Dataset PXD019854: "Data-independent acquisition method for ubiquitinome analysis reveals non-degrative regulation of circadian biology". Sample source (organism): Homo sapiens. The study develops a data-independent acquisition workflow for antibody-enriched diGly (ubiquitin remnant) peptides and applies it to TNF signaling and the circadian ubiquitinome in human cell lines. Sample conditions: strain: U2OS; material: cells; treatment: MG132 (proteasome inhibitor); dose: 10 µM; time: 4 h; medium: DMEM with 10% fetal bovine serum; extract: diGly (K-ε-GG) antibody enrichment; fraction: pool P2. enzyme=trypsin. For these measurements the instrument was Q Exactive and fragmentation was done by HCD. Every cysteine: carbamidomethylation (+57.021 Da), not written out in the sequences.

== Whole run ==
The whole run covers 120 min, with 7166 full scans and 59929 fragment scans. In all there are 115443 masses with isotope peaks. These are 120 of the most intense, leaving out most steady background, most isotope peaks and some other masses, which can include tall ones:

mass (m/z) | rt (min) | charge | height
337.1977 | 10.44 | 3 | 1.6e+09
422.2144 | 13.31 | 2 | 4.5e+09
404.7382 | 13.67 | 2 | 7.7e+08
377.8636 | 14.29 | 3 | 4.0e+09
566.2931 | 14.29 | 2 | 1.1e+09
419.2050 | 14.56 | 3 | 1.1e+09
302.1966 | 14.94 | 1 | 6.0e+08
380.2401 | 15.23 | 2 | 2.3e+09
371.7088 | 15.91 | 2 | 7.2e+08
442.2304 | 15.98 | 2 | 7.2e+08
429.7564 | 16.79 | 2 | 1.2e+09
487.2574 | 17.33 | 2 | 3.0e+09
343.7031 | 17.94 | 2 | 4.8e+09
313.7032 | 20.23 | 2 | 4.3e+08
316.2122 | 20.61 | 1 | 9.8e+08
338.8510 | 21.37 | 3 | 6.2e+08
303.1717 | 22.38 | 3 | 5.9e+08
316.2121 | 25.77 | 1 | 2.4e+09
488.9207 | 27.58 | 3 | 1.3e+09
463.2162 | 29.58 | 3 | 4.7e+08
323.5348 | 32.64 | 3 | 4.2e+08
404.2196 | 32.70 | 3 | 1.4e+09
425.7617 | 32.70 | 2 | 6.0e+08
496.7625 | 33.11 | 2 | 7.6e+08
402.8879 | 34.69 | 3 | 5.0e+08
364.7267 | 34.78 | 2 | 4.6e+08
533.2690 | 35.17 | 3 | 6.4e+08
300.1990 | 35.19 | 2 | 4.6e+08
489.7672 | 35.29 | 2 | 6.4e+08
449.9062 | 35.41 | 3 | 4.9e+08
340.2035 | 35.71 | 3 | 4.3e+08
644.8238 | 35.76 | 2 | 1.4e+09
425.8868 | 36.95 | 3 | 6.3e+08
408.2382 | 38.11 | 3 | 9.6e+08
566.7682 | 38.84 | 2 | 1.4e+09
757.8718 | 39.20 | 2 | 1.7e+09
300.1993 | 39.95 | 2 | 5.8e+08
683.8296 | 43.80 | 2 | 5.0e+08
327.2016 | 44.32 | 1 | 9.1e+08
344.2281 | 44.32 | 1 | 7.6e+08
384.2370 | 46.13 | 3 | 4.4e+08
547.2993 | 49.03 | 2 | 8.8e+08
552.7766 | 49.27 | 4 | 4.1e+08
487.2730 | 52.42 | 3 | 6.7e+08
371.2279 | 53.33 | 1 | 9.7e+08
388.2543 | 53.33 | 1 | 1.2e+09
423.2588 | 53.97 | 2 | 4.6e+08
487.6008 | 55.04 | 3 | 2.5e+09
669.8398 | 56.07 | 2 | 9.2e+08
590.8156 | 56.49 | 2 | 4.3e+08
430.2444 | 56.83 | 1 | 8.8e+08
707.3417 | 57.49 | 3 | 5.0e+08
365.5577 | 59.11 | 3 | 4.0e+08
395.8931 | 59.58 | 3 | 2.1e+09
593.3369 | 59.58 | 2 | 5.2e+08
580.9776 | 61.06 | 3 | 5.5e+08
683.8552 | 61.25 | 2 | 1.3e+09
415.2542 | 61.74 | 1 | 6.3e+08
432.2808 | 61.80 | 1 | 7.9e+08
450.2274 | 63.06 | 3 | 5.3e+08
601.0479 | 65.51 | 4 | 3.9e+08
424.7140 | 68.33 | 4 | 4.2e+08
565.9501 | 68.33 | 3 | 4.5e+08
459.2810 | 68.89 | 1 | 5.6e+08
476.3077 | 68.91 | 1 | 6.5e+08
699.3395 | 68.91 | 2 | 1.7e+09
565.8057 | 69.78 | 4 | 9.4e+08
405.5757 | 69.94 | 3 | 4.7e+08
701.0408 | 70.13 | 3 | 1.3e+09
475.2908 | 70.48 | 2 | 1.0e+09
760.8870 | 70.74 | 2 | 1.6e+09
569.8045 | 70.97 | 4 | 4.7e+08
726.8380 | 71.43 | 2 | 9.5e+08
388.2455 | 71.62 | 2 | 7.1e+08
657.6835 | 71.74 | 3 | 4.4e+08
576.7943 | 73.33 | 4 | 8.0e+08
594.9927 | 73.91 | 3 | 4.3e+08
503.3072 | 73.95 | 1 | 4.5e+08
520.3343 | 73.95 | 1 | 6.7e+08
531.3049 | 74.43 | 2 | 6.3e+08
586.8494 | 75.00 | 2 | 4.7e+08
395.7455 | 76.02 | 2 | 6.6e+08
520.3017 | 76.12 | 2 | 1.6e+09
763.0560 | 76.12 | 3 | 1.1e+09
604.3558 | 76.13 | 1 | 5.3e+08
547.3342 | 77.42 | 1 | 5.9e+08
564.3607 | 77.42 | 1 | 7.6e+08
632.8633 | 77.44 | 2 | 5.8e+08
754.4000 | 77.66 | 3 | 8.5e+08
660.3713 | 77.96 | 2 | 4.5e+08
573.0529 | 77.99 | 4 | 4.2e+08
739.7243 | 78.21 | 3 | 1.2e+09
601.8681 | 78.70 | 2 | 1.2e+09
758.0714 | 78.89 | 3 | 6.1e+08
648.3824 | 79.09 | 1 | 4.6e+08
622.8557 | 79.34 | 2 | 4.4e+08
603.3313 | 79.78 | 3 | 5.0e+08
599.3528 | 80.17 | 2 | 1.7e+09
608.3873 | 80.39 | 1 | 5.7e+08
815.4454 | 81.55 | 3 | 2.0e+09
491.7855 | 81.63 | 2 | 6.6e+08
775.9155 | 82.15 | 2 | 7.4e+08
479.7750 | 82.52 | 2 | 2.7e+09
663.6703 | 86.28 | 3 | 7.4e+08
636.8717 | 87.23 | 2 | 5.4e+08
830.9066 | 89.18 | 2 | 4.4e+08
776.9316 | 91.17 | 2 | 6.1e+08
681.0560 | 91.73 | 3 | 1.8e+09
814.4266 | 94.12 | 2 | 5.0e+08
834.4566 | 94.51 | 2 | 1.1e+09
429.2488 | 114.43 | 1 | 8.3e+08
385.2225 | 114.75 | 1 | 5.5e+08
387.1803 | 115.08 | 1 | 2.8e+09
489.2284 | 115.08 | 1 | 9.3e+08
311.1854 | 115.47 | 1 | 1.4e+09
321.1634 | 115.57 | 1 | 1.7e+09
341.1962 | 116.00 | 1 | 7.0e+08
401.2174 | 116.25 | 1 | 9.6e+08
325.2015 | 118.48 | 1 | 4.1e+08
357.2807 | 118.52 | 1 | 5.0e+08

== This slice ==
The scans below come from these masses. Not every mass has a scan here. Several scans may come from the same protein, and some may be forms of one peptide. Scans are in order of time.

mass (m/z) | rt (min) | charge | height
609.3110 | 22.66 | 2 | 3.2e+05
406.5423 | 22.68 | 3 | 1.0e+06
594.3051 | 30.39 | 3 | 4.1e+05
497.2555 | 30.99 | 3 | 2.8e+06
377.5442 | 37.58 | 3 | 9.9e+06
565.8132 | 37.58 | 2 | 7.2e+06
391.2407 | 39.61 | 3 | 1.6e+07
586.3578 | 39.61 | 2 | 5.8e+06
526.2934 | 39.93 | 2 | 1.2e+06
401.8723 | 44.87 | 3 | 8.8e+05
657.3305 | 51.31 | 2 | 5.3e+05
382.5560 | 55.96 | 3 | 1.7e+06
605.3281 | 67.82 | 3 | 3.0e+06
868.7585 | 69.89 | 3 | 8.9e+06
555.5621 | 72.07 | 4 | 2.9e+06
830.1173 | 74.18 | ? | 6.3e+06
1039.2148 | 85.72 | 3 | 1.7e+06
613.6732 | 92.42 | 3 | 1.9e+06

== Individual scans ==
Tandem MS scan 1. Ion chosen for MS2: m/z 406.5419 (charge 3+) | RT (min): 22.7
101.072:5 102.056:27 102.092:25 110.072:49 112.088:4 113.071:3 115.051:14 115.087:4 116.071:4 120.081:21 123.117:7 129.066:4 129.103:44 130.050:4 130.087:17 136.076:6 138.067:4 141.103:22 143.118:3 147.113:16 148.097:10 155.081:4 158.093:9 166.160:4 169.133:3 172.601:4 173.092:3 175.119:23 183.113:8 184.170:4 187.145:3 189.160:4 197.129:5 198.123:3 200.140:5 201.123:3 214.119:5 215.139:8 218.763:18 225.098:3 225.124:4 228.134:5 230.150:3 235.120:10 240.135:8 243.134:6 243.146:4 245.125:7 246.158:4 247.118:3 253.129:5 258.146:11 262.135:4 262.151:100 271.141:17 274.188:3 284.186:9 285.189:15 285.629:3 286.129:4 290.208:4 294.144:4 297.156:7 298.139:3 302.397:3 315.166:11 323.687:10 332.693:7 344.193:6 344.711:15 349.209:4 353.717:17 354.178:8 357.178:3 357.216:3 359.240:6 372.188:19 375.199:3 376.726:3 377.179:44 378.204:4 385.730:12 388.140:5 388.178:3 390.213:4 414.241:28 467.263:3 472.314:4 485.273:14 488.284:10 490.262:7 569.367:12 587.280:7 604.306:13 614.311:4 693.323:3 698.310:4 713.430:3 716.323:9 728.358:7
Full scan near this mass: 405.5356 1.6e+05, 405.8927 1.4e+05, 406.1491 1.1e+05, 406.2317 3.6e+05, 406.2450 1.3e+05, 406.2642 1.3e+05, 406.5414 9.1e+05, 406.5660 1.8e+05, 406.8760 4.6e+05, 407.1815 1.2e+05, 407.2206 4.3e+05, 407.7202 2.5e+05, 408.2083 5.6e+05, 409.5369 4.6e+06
Shortlist: {"K[GG]ELENLDSR": "99%"}
Ion assignments:
E immonium 102.056
R-NH3 immonium 112.088
y1-NH3 158.093
y1 175.119
y2-NH3 245.125
y2 262.151
y5-NH3^2 294.144
a2 344.193
b2-H2O 354.178
int(LEN) 357.178
b2 372.188
y3 377.179
b3-H2O 467.263
b3 485.273
y4 490.262
y5-NH3 587.280
y5 604.306
b4 614.311
y6-NH3 716.323
b5 728.358

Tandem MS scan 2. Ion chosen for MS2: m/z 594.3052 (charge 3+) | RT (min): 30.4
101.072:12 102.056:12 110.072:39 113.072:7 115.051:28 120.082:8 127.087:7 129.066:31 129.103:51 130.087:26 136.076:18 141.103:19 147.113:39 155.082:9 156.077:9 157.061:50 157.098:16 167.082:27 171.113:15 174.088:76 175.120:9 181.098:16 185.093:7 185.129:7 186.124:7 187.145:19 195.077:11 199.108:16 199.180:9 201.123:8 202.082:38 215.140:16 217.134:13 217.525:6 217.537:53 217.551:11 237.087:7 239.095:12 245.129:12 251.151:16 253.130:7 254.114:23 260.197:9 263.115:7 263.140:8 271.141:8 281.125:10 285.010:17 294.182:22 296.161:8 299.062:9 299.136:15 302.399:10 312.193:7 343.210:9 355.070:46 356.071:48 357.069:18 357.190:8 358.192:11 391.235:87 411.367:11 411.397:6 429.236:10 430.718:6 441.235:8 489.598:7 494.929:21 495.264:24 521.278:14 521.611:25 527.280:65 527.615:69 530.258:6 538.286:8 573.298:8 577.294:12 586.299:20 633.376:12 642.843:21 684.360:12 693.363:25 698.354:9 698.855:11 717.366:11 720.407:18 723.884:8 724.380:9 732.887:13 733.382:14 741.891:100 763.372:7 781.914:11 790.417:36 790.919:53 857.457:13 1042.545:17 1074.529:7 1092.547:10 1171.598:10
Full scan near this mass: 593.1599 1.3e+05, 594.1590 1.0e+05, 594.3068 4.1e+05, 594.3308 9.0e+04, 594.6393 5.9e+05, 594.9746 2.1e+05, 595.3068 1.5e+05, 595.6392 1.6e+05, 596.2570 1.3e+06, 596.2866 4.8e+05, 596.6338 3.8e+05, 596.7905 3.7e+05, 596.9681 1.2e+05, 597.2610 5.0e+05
Shortlist: {"NSPPTLEGQHSK[GG]PFK": "99%"}
Ion assignments:
Q immonium 101.072
E immonium 102.056
H immonium 110.072
F immonium 120.082
y1-H2O 129.103
y1-NH3 130.087
y1 147.113
a2 174.088
b2 202.082
a3 271.141
b3-H2O 281.125
y2 294.182
int(PPT) 296.161
b3 299.136
int(PTL) 312.193
y3 391.235
y6^2 429.236
int(PTLE) 441.235
y12^3 494.929
y12^3 13C 495.264
y13^3 527.280
y13^3 13C 527.615
int(PPTLE) 538.286
y9-H2O^2 577.294
y9^2 586.299
y4 633.376
y10^2 642.843
y11-H2O^2 684.360
y11^2 693.363
y5 720.407
y12-H2O^2 732.887
y12-NH3^2 733.382
y12^2 741.891
y13^2 790.417
y13^2 13C 790.919
y6 857.457
y8 1042.545
y9 1171.598

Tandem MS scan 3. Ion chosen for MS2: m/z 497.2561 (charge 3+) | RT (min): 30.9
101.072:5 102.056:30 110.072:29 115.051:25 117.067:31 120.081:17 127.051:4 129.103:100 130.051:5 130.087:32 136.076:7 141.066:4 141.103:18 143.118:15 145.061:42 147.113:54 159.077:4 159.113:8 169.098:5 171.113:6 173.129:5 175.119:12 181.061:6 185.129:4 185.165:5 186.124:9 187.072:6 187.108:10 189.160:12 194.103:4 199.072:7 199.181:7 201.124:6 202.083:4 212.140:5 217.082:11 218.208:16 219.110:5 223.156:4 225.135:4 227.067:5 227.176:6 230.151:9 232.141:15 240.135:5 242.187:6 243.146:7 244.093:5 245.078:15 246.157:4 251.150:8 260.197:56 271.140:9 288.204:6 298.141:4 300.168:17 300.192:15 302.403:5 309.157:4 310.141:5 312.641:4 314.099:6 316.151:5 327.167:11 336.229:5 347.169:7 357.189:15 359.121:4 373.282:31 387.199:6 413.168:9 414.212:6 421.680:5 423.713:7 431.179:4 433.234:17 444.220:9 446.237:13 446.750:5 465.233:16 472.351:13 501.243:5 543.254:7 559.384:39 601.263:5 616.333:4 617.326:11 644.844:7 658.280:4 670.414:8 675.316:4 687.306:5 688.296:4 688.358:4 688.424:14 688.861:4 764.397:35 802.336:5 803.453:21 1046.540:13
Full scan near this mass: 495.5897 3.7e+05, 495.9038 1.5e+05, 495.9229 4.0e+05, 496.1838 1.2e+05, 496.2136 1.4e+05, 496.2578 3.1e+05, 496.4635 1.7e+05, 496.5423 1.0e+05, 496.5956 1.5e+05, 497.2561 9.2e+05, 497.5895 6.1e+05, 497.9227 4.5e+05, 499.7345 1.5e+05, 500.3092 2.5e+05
Shortlist: {"SGGK[GG]GGEDESVILK": "99%"}
Ion assignments:
E immonium 102.056
a2 117.067
b2-H2O 127.051
y1-H2O 129.103
y1-NH3 130.087
b2 145.061
y1 147.113
b3 202.083
y2-H2O 242.187
int(GGE) 244.093
y2 260.197
int(ESV-H2O) 298.141
int(SVI) 300.192
int(ESV) 316.151
int(GGK[GG]) 357.189
int(GGED) 359.121
y3 373.282
int(GGK[GG]G) 414.212
int(DESV) 431.179
b4 444.220
y4 472.351
b5 501.243
y5 559.384
y11^2 644.844
y6-H2O 670.414
b7 687.306
y6 688.424
b8 802.336
y7 803.453
y10 1046.540

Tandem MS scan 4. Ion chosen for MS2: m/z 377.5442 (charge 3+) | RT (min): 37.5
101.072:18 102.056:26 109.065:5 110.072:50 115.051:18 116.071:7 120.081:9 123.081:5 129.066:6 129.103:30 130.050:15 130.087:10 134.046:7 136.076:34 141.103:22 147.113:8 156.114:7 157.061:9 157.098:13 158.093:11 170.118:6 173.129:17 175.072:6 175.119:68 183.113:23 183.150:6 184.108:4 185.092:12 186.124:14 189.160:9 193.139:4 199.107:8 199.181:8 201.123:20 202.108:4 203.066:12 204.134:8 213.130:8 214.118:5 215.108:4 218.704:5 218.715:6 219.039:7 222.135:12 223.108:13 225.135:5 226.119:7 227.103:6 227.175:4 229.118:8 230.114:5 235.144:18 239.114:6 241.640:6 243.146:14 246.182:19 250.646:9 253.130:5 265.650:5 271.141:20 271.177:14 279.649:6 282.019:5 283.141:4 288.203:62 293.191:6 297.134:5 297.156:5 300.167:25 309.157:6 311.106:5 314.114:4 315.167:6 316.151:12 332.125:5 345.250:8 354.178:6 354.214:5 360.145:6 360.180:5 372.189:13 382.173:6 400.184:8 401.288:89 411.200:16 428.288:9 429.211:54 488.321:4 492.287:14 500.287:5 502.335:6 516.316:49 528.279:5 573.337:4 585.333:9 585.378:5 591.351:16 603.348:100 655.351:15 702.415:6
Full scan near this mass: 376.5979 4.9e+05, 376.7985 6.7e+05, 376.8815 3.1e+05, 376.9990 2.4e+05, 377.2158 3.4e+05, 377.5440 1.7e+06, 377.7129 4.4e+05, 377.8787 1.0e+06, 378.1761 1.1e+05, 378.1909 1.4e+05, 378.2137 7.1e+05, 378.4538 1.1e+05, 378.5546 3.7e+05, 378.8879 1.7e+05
Shortlist: {"GK[GG]EVSDLIR": "99%"}
Ion assignments:
E immonium 102.056
y1-NH3 158.093
y1 175.119
b3^2 215.108
y2-NH3 271.177
b2-NH3 283.141
y2 288.203
b2 300.167
int(EVS) 316.151
y3 401.288
b3-H2O 411.200
b3 429.211
a4 500.287
y4 516.316
b4 528.279
y5-H2O 585.333
y5 603.348
y6 702.415

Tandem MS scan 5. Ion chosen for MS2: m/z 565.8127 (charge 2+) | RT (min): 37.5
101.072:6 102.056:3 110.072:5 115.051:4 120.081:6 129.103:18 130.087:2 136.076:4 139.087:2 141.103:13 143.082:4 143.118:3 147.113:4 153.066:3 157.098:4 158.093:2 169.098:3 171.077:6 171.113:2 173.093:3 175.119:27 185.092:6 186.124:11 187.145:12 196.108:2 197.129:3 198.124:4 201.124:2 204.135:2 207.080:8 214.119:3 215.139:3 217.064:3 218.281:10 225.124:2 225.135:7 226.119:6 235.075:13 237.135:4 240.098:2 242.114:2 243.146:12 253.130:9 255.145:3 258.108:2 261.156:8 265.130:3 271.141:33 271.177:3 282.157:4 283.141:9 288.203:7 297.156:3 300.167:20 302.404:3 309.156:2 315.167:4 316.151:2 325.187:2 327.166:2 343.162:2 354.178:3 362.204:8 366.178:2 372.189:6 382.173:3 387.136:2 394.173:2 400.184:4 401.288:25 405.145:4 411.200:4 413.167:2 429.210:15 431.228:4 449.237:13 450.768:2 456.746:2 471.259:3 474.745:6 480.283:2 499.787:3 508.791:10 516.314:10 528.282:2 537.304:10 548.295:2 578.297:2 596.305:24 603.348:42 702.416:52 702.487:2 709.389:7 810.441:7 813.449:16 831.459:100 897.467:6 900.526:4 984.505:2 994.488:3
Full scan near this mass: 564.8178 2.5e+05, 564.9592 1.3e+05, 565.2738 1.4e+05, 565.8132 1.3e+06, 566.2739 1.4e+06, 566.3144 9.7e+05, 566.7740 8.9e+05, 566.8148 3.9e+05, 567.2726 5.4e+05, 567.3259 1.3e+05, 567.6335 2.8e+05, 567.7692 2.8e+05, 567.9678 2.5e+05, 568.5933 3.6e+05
The same neutral mass as scan 4, in a different charge state and at about the same time. Recurring here: that scan's b3, b4, y1, y2, y3, y4, y5 and y6.
Shortlist: {"GK[GG]EVSDLIR": "99%"}
Ion assignments:
E immonium 102.056
y1-NH3 158.093
y1 175.119
y2-NH3 271.177
b2-H2O 282.157
b2-NH3 283.141
y2 288.203
b2 300.167
int(EVS) 316.151
int(K[GG]E-H2O) 354.178
int(K[GG]E) 372.189
y3 401.288
b3-H2O 411.200
b3 429.210
int(K[GG]EV) 471.259
y4 516.314
b4 528.282
y8^2 537.304
y5 603.348
y6 702.416
y7-H2O 813.449
y7 831.459
Looks chimeric with: M[Oxidation]SSTIFSTGGK, 2+, precursor 566.27. Ions: y1 147.113, y2 204.135, b2 235.075, y3 261.156, y4 362.204, y5 449.237, y6 596.305, y7 709.389, y8 810.441, y9 897.467, y10 984.505

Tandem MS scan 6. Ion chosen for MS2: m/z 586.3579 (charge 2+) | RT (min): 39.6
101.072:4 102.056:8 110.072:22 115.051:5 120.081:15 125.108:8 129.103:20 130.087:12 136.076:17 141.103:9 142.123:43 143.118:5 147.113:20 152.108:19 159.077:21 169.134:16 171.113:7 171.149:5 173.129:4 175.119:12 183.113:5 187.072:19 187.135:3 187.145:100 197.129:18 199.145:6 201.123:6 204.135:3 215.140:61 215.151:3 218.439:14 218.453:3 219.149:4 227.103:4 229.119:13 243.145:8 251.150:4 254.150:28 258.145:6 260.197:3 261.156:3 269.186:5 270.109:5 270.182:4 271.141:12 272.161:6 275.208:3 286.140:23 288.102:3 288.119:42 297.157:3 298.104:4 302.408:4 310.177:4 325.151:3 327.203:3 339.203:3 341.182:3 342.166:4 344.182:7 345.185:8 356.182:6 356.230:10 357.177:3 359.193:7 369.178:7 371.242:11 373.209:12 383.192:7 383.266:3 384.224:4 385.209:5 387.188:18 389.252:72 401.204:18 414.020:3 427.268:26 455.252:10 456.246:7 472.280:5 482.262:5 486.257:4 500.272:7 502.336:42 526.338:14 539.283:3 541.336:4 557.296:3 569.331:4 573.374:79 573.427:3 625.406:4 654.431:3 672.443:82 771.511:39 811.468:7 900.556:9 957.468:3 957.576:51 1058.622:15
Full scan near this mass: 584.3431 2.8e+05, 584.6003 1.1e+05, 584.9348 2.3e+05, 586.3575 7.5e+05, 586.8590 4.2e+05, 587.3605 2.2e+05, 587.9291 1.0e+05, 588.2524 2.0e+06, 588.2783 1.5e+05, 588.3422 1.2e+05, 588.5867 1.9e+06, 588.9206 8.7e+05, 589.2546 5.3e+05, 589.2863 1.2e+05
Shortlist: {"LTGEVVALK[GG]K": "99%"}
Ion assignments:
E immonium 102.056
y1-H2O 129.103
y1-NH3 130.087
int(VA-CO) 143.118
y1 147.113
int(TG) 159.077
int(VA) 171.113
int(VV-CO) 171.149
int(GE) 187.072
a2 187.145
b2-H2O 197.129
int(VV) 199.145
int(EV-CO) 201.123
b2 215.140
int(EV) 229.119
b3-H2O 254.150
int(TGE-H2O) 270.109
int(VVA) 270.182
b3 272.161
int(GEV) 286.140
int(TGE) 288.119
int(LK[GG]) 356.230
y2-H2O 371.242
a4 373.209
b4-H2O 383.192
int(VVAL) 383.266
int(GEVV) 385.209
int(TGEV) 387.188
y2 389.252
b4 401.204
int(ALK[GG]) 427.268
a5 472.280
b5-H2O 482.262
b5 500.272
y3 502.336
int(VALK[GG]) 526.338
y4 573.374
y5 672.443
y6 771.511
y7 900.556
y8 957.576
y9 1058.622

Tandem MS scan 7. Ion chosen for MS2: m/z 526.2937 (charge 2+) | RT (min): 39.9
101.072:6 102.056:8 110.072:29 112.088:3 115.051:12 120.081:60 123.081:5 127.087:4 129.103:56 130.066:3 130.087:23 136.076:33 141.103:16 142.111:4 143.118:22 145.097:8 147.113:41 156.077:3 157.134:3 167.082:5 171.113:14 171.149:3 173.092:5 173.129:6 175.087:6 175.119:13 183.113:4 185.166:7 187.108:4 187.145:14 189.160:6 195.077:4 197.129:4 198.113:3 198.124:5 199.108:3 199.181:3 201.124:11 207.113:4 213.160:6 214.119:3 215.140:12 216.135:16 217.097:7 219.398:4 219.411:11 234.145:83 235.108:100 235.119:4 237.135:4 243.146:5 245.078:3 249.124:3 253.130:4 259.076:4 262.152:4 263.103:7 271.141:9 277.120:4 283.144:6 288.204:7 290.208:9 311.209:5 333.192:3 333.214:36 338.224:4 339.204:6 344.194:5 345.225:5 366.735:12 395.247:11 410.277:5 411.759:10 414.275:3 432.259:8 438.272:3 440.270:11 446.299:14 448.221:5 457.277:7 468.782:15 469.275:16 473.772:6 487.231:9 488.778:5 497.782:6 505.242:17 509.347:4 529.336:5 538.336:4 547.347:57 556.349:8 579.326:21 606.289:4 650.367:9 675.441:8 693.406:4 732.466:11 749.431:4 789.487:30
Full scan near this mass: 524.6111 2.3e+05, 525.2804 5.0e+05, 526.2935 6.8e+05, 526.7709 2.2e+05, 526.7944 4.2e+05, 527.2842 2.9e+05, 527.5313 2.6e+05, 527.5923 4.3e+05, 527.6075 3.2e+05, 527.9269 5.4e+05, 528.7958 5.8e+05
Shortlist: {"DFK[GG]TIVSK": "99%"}
Ion assignments:
F immonium 120.081
y1-H2O 129.103
y1-NH3 130.087
y1 147.113
int(IV-CO) 185.166
int(VS) 187.108
int(IV) 213.160
y4-NH3^2 215.140
y2-H2O 216.135
y2 234.145
a2 235.108
b2 263.103
y3 333.214
int(K[GG]T) 344.194
y6^2 395.247
y4 446.299
int(K[GG]TI) 457.277
y7^2 468.782
b3-H2O 487.231
b3 505.242
y5-H2O 529.336
y5 547.347
int(K[GG]TIV) 556.349
b4 606.289
y6 789.487

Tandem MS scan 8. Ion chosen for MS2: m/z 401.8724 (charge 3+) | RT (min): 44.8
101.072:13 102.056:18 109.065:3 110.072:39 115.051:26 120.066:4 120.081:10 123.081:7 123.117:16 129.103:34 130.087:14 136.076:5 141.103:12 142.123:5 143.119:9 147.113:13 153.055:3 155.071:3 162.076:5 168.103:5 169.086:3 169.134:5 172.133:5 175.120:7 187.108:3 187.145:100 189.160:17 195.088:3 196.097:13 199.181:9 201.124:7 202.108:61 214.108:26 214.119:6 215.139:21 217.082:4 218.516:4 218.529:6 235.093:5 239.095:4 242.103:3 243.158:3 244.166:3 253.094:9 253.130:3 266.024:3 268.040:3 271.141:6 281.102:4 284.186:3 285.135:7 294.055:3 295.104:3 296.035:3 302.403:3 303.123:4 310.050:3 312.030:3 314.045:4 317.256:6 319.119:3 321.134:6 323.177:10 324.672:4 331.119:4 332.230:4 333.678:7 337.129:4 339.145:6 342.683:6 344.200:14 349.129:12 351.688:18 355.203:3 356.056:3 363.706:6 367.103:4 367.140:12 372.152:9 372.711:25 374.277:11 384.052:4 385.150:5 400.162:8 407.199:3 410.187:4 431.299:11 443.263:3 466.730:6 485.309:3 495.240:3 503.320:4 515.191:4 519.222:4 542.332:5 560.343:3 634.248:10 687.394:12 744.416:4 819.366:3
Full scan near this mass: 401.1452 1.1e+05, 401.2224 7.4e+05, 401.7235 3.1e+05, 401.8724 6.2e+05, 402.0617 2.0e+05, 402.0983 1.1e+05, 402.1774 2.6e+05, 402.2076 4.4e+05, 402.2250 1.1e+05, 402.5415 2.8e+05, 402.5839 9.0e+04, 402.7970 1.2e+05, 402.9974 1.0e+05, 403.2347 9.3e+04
Shortlist: {"TLLK[GG]DFHDT": "99%"}
Ion assignments:
y1-H2O 102.056
H immonium 110.072
y1 120.066
F immonium 120.081
a2 187.145
b2 215.139
y2-H2O 217.082
y2 235.093
y3 372.152
int(DFH) 400.162
y7^2 495.240
int(DFHD) 515.191
y4 519.222
y5 634.248

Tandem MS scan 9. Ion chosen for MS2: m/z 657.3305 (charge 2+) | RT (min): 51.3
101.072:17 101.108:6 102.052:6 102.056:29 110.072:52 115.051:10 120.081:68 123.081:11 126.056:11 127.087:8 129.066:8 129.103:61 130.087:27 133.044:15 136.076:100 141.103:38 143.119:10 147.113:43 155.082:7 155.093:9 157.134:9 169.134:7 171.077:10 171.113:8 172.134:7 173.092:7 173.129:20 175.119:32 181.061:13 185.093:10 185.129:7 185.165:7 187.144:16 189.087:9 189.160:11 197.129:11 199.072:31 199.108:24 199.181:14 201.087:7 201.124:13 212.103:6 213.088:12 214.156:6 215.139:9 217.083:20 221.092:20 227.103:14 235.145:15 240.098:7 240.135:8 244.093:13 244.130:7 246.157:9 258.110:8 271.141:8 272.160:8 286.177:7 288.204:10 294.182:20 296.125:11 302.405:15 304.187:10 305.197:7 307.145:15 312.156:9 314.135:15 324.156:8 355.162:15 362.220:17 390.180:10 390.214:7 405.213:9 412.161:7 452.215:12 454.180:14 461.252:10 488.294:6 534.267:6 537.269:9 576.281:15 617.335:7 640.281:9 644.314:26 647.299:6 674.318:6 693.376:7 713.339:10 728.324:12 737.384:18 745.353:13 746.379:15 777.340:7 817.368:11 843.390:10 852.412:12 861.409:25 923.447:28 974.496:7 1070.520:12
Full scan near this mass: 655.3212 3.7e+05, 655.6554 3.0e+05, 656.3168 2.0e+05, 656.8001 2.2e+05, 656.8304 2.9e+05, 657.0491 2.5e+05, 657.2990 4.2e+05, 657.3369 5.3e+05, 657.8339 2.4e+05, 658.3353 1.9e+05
Shortlist: {"K[GG]FADSLNEFK picked at isotope +1": "99%"}
Ion assignments:
K immonium 101.108
E immonium 102.056
F immonium 120.081
y1-H2O 129.103
y1-NH3 130.087
y1 147.113
y2 294.182
a2 362.220
b2 390.214
y3-H2O 405.213
b3 461.252
y4 537.269
b4 576.281
y6 737.384
y7 852.412
y8 923.447
y9 1070.520

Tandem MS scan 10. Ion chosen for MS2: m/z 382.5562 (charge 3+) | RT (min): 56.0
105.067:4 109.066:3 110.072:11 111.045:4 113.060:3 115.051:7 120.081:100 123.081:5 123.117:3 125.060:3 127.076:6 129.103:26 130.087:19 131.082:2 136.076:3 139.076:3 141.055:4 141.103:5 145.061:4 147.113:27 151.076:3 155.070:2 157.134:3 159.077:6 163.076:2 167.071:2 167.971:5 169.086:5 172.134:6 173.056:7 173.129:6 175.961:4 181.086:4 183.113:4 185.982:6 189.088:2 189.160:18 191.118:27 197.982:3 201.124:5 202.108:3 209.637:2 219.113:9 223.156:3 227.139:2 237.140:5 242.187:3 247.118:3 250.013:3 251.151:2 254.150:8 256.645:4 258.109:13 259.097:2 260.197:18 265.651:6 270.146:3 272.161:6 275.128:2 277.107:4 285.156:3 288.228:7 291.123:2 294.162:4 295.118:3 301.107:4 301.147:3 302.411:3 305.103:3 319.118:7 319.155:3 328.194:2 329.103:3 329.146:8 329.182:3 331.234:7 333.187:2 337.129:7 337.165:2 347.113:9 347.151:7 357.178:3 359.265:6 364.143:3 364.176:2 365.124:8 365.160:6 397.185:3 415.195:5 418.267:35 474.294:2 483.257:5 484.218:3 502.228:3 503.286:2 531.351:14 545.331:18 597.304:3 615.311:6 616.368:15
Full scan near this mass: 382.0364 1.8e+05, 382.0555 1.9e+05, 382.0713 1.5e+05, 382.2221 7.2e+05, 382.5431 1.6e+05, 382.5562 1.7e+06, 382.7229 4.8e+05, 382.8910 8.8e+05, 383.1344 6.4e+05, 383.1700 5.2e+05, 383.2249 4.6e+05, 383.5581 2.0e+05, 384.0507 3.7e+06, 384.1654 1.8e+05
Shortlist: {"DGK[GG]SLISALK": "99%"}
Ion assignments:
y1-H2O 129.103
y1-NH3 130.087
a2 145.061
y1 147.113
b2 173.056
y4-NH3^2 201.124
y4^2 209.637
y2-H2O 242.187
int(ISA-H2O) 254.150
y2 260.197
int(ISA) 272.161
y3 331.234
b3-H2O 397.185
b3 415.195
y4 418.267
b4-H2O 484.218
b4 502.228
y5 531.351
b5-H2O 597.304
b5 615.311

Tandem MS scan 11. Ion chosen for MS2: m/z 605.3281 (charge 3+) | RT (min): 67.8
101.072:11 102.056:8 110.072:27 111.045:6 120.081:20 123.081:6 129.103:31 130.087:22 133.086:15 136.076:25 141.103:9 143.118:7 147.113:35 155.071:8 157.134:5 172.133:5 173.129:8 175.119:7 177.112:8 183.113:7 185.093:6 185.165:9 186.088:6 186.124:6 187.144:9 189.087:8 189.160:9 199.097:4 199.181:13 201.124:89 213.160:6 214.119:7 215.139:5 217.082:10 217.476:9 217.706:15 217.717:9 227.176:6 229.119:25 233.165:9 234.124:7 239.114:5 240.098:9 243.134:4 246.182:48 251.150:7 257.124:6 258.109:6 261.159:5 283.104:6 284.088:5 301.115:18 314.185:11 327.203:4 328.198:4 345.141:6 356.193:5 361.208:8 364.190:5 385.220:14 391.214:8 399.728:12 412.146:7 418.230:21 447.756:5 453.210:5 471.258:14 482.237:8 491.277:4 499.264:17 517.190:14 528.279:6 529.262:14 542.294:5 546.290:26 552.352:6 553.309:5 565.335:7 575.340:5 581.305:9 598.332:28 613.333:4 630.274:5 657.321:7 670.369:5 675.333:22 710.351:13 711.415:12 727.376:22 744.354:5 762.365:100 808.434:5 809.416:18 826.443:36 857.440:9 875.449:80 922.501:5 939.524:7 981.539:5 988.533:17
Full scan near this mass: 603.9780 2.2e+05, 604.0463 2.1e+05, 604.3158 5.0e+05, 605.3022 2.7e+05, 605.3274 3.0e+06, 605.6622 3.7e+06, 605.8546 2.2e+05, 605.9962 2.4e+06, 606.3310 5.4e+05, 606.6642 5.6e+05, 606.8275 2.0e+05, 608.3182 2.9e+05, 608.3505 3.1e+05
Shortlist: {"DIK[GG]AANVLLSEQGDVK": "99%"}
Ion assignments:
Q immonium 101.072
E immonium 102.056
y1-H2O 129.103
y1-NH3 130.087
y1 147.113
int(VL-CO) 185.165
int(AN) 186.088
int(NV-CO) 186.124
int(SE-CO) 189.087
int(LL-CO) 199.181
a2 201.124
int(VL) 213.160
int(NV) 214.119
int(SE) 217.082
int(LL) 227.176
b2 229.119
int(EQ-H2O) 240.098
y2 246.182
int(AAN) 257.124
int(EQ) 258.109
int(QGD) 301.115
int(K[GG]A) 314.185
int(NVL) 327.203
int(SEQ) 345.141
int(AANV) 356.193
y3 361.208
b6^2 364.190
int(K[GG]AA) 385.220
y4 418.230
b3 471.258
int(K[GG]AAN) 499.264
y5-H2O 528.279
y5-NH3 529.262
b4 542.294
y5 546.290
b5 613.333
y6-H2O 657.321
y6 675.333
b6-NH3 710.351
b6 727.376
y7-H2O 744.354
y7 762.365
b7-H2O 808.434
b7-NH3 809.416
b7 826.443
y8-H2O 857.440
y8 875.449
b8-NH3 922.501
b8 939.524
y9 988.533

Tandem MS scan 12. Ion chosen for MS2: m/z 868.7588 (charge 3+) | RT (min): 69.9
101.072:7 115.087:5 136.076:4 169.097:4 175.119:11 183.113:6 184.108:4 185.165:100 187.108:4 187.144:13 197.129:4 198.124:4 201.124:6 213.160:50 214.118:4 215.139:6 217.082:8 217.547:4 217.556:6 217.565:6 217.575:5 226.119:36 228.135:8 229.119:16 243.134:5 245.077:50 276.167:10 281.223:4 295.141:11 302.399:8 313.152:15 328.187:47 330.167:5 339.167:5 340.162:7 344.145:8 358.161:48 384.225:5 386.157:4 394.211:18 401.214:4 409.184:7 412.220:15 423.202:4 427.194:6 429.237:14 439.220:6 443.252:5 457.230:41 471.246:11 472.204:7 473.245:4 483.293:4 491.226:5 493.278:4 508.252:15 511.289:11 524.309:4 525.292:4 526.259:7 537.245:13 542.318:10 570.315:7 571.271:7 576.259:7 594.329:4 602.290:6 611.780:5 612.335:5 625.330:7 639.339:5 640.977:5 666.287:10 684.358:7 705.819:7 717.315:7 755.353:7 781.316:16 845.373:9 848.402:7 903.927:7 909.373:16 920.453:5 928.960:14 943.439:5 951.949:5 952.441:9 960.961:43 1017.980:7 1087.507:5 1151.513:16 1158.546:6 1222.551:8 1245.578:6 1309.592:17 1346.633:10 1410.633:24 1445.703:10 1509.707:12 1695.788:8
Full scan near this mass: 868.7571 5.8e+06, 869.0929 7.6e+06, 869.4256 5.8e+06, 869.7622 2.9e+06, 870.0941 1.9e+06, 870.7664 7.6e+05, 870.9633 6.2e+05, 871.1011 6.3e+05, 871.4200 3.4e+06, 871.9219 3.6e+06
Shortlist: {"VLDEINPQSVVTSAK[GG]QDENM[Oxidation]TR": "99%"}
Ion assignments:
Q immonium 101.072
int(SV-H2O) 169.097
y1 175.119
int(VT-H2O) 183.113
a2 185.165
int(SV) 187.108
int(PQ-CO) 198.124
int(VT) 201.124
b2 213.160
int(EI-CO) 215.139
int(DE-CO) 217.082
int(PQ) 226.119
int(IN) 228.135
int(LD) 229.119
int(EI) 243.134
int(DE) 245.077
y2 276.167
int(PQS-H2O) 295.141
int(PQS) 313.152
b3 328.187
int(NPQ) 340.162
int(LDE) 358.161
int(SAK[GG]) 401.214
int(PQSV) 412.220
y3 423.202
int(NPQS) 427.194
a4 429.237
b4-H2O 439.220
b4 457.230
int(LDEI) 471.246
int(DEIN) 472.204
y4-CH4SO 473.245
int(PQSVV) 511.289
y4 537.245
a5 542.318
b5 570.315
y8^2 576.259
y5-CH4SO 602.290
y9^2 611.780
int(PQSVVT) 612.335
y5 666.287
b6 684.358
y11^2 705.819
y6-CH4SO 717.315
y12^2 755.353
y6 781.316
y7-CH4SO 845.373
y14^2 848.402
y15-NH3^2 903.927
y7 909.373
y16-CH4SO^2 928.960
y16-H2O^2 951.949
y16-NH3^2 952.441
y16^2 960.961
y17^2 1017.980
y8-CH4SO 1087.507
y8 1151.513
y9-CH4SO 1158.546
y9 1222.551
y10-CH4SO 1245.578
y10 1309.592
y11-CH4SO 1346.633
y11 1410.633
y12-CH4SO 1445.703
y12 1509.707
y14 1695.788

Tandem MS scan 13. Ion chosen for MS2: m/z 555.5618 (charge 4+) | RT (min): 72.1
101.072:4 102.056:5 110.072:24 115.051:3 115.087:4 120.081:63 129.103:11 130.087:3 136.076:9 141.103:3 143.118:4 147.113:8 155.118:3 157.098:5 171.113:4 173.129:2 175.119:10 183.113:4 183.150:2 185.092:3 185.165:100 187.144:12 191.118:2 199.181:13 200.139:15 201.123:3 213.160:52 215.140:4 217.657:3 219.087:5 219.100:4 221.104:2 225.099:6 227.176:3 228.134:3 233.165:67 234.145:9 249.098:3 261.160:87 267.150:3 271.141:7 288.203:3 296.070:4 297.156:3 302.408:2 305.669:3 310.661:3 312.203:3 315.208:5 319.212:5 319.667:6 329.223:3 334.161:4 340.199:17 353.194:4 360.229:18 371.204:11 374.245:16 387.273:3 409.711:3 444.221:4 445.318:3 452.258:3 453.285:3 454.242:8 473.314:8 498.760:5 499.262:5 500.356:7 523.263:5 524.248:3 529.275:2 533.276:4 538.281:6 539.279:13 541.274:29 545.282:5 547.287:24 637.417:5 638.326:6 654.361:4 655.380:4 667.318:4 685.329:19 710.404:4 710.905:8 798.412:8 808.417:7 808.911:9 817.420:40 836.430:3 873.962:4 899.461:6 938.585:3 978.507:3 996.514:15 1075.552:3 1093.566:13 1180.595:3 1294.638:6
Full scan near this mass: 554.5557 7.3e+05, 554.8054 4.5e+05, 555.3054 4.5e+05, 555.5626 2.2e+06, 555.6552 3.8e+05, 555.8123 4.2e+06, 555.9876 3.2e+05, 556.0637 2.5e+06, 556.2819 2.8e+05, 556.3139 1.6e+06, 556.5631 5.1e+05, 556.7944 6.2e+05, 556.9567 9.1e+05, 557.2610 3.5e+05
Shortlist: {"VLFLIPK[GG]NSPPTLEGQHSK": "99%"}
Ion assignments:
Q immonium 101.072
E immonium 102.056
H immonium 110.072
F immonium 120.081
y1-H2O 129.103
y1-NH3 130.087
y1 147.113
int(SP-CO) 157.098
int(SP) 185.092
a2 185.165
int(TL-CO) 187.144
int(LI-CO) 199.181
b2 213.160
int(TL) 215.140
int(HS) 225.099
int(LI) 227.176
int(LF-CO) 233.165
y2 234.145
int(LF) 261.160
int(PK[GG]-CO) 312.203
y6-H2O^2 334.161
int(PK[GG]) 340.199
y3-H2O 353.194
b3 360.229
y3 371.204
int(LFL) 374.245
int(K[GG]NS) 444.221
a4 445.318
int(IPK[GG]) 453.285
int(PK[GG]N) 454.242
b4 473.314
y9^2 498.760
y4 499.262
int(PK[GG]NS) 541.274
y14^3 545.282
y10^2 547.287
int(PK[GG]NSP) 638.326
y6-H2O 667.318
y6 685.329
y7 798.412
y14-H2O^2 808.417
y14-NH3^2 808.911
y14^2 817.420
y15^2 873.962
y8 899.461
y9-H2O 978.507
y9 996.514
y10-H2O 1075.552
y10 1093.566
y11 1180.595
y12 1294.638

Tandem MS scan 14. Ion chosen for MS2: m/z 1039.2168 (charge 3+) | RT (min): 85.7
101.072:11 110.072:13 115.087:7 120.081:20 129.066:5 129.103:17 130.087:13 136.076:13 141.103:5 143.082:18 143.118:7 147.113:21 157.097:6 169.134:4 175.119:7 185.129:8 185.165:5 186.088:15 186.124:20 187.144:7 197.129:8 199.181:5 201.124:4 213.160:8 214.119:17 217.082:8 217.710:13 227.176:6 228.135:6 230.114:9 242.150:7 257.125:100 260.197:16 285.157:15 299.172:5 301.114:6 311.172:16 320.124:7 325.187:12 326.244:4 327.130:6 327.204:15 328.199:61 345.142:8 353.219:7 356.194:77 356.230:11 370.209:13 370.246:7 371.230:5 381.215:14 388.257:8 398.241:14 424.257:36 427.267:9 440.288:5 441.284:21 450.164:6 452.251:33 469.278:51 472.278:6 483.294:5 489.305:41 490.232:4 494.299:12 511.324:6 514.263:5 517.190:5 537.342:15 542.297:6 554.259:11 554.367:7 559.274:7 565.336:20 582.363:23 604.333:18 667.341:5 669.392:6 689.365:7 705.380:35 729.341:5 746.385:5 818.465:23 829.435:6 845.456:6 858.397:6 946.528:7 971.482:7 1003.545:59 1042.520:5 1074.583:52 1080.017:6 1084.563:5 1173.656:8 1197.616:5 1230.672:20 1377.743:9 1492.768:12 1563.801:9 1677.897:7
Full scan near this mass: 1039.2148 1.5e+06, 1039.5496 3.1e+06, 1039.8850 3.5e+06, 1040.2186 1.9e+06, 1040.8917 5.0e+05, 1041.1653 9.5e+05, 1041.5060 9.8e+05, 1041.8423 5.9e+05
Shortlist: {"AANVLLSEQGDVK[GG]LADFGVAGQLTDTQIK": "99%"}
Ion assignments:
Q immonium 101.072
a2 115.087
F immonium 120.081
int(AG) 129.066
y1-H2O 129.103
y1-NH3 130.087
b2 143.082
y1 147.113
int(GV) 157.097
int(LA) 185.129
int(VL-CO) 185.165
int(AN) 186.088
int(NV-CO) 186.124
int(LL-CO) 199.181
int(LS) 201.124
int(VL) 213.160
int(NV) 214.119
int(SE) 217.082
int(LL) 227.176
int(GVA) 228.135
int(TQ) 230.114
int(QL) 242.150
b3 257.125
y2 260.197
int(ANV) 285.157
int(GQL) 299.172
int(QGD) 301.114
int(DFG) 320.124
int(VLL) 326.244
int(SEQ-H2O) 327.130
int(NVL) 327.204
a4 328.199
int(SEQ) 345.142
b4 356.194
int(K[GG]L) 356.230
int(AGQL) 370.209
y3-H2O 370.246
y3-NH3 371.230
y3 388.257
int(ANVL) 398.241
int(K[GG]LA) 427.267
int(NVLL) 440.288
a5 441.284
b5-NH3 452.251
b5 469.278
y4-NH3 472.278
y4 489.305
int(GDVK[GG]) 514.263
int(K[GG]LAD) 542.297
a6 554.367
b6-NH3 565.336
b6 582.363
y5 604.333
b7 669.392
y6 705.380
y7 818.465
y8 946.528
y9 1003.545
y10 1074.583
y11 1173.656
b12 1197.616
y12 1230.672
y13 1377.743
y14 1492.768
y15 1563.801

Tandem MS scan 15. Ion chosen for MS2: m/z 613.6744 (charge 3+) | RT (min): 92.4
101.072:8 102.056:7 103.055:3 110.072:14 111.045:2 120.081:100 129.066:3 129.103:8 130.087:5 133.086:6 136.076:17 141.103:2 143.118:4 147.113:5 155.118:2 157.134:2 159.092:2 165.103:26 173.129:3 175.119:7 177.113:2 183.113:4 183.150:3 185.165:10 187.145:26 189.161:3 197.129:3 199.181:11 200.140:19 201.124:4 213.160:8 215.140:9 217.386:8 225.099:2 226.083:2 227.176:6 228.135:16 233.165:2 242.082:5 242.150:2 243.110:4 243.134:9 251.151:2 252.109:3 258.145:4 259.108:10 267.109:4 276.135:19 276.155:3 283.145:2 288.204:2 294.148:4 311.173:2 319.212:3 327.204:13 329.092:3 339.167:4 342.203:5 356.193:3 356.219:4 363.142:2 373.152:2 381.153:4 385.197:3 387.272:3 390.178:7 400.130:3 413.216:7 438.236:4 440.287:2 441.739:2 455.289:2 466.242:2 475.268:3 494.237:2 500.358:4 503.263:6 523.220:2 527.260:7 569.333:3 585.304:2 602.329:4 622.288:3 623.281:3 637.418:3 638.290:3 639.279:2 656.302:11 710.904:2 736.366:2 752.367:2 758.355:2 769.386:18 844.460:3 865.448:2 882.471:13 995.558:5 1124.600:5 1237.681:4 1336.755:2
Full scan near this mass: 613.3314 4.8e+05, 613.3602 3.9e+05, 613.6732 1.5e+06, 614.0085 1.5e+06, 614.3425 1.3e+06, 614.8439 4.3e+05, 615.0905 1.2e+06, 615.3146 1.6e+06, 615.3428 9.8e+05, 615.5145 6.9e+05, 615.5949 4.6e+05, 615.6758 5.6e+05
Shortlist: {"FQNIVIEILIENHEK": "99%"}
Ion assignments:
Q immonium 101.072
E immonium 102.056
H immonium 110.072
F immonium 120.081
y1-H2O 129.103
y1-NH3 130.087
y1 147.113
int(IV-CO) 185.165
int(IL-CO) 199.181
int(NI-CO) 200.140
int(IV) 213.160
int(IE-CO) 215.140
int(IL) 227.176
int(NI) 228.135
int(QN) 243.110
int(IE) 243.134
int(NH) 252.109
y2-H2O 258.145
b2-NH3 259.108
int(HE) 267.109
b2 276.135
y2 276.155
int(NIV) 327.204
int(VIE) 342.203
int(QNI) 356.193
int(IEI) 356.219
int(ENH-H2O) 363.142
b3-NH3 373.152
int(ENH) 381.153
y6^2 385.197
b3 390.178
y3 413.216
int(NIVI) 440.287
y7^2 441.739
int(IVIE) 455.289
a4 475.268
int(IENH) 494.237
b4 503.263
y4 527.260
b5-NH3 585.304
b5 602.329
y5-H2O 638.290
y5-NH3 639.279
y5 656.302
y6-NH3 752.367
y6 769.386
b7 844.460
y7-NH3 865.448
y7 882.471
y8 995.558
y9 1124.600
y10 1237.681
y11 1336.755

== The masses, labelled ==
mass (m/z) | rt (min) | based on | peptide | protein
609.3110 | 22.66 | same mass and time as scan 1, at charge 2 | K[GG]ELENLDSR | MSH5
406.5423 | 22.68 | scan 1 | K[GG]ELENLDSR | MSH5
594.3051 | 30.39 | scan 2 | NSPPTLEGQHSK[GG]PFK | STK25
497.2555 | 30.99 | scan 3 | SGGK[GG]GGEDESVILK | ARHGAP26
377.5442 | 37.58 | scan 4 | GK[GG]EVSDLIR | MSH5
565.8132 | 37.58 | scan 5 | GK[GG]EVSDLIR | MSH5
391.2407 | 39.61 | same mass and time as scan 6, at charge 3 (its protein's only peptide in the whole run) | LTGEVVALK[GG]K | CDK2 (rests on one peptide)
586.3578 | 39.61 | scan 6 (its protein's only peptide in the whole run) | LTGEVVALK[GG]K | CDK2 (rests on one peptide)
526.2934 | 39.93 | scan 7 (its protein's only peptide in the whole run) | DFK[GG]TIVSK | USP31 (rests on one peptide)
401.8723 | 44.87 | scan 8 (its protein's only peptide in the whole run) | TLLK[GG]DFHDT | ARIH2 (rests on one peptide)
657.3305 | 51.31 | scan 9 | K[GG]FADSLNEFK picked at isotope +1 | ARHGAP26
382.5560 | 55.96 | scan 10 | DGK[GG]SLISALK | ARHGAP26
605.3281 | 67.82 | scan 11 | DIK[GG]AANVLLSEQGDVK | STK25 (or a close relative)
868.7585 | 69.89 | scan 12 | VLDEINPQSVVTSAK[GG]QDENM[Oxidation]TR | MSH5
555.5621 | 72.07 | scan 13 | VLFLIPK[GG]NSPPTLEGQHSK | STK25
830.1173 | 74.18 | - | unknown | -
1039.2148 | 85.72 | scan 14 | AANVLLSEQGDVK[GG]LADFGVAGQLTDTQIK | STK25 (or a close relative)
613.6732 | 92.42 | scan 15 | FQNIVIEILIENHEK | ARHGAP26

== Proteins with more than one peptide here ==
- Scans 1, 4, 5 and 12: 3 peptides of MutS protein homolog 5 (MSH5, O43196). These scans cover residues 91-112, 423-431 and 771-779 of its 834 residues.
- Scans 2, 11, 13 and 14: 4 peptides of Serine/threonine-protein kinase 25 (STK25, O00506). These scans cover residues 140-171 and 223-244 of its 426 residues. 2 of the peptides could also come from a close relative.
- Scans 3, 9, 10 and 15: 4 peptides of Rho GTPase-activating protein 26 (ARHGAP26, Q9UNA1). These scans cover residues 42-51, 59-68, 307-320 and 552-566 of its 814 residues.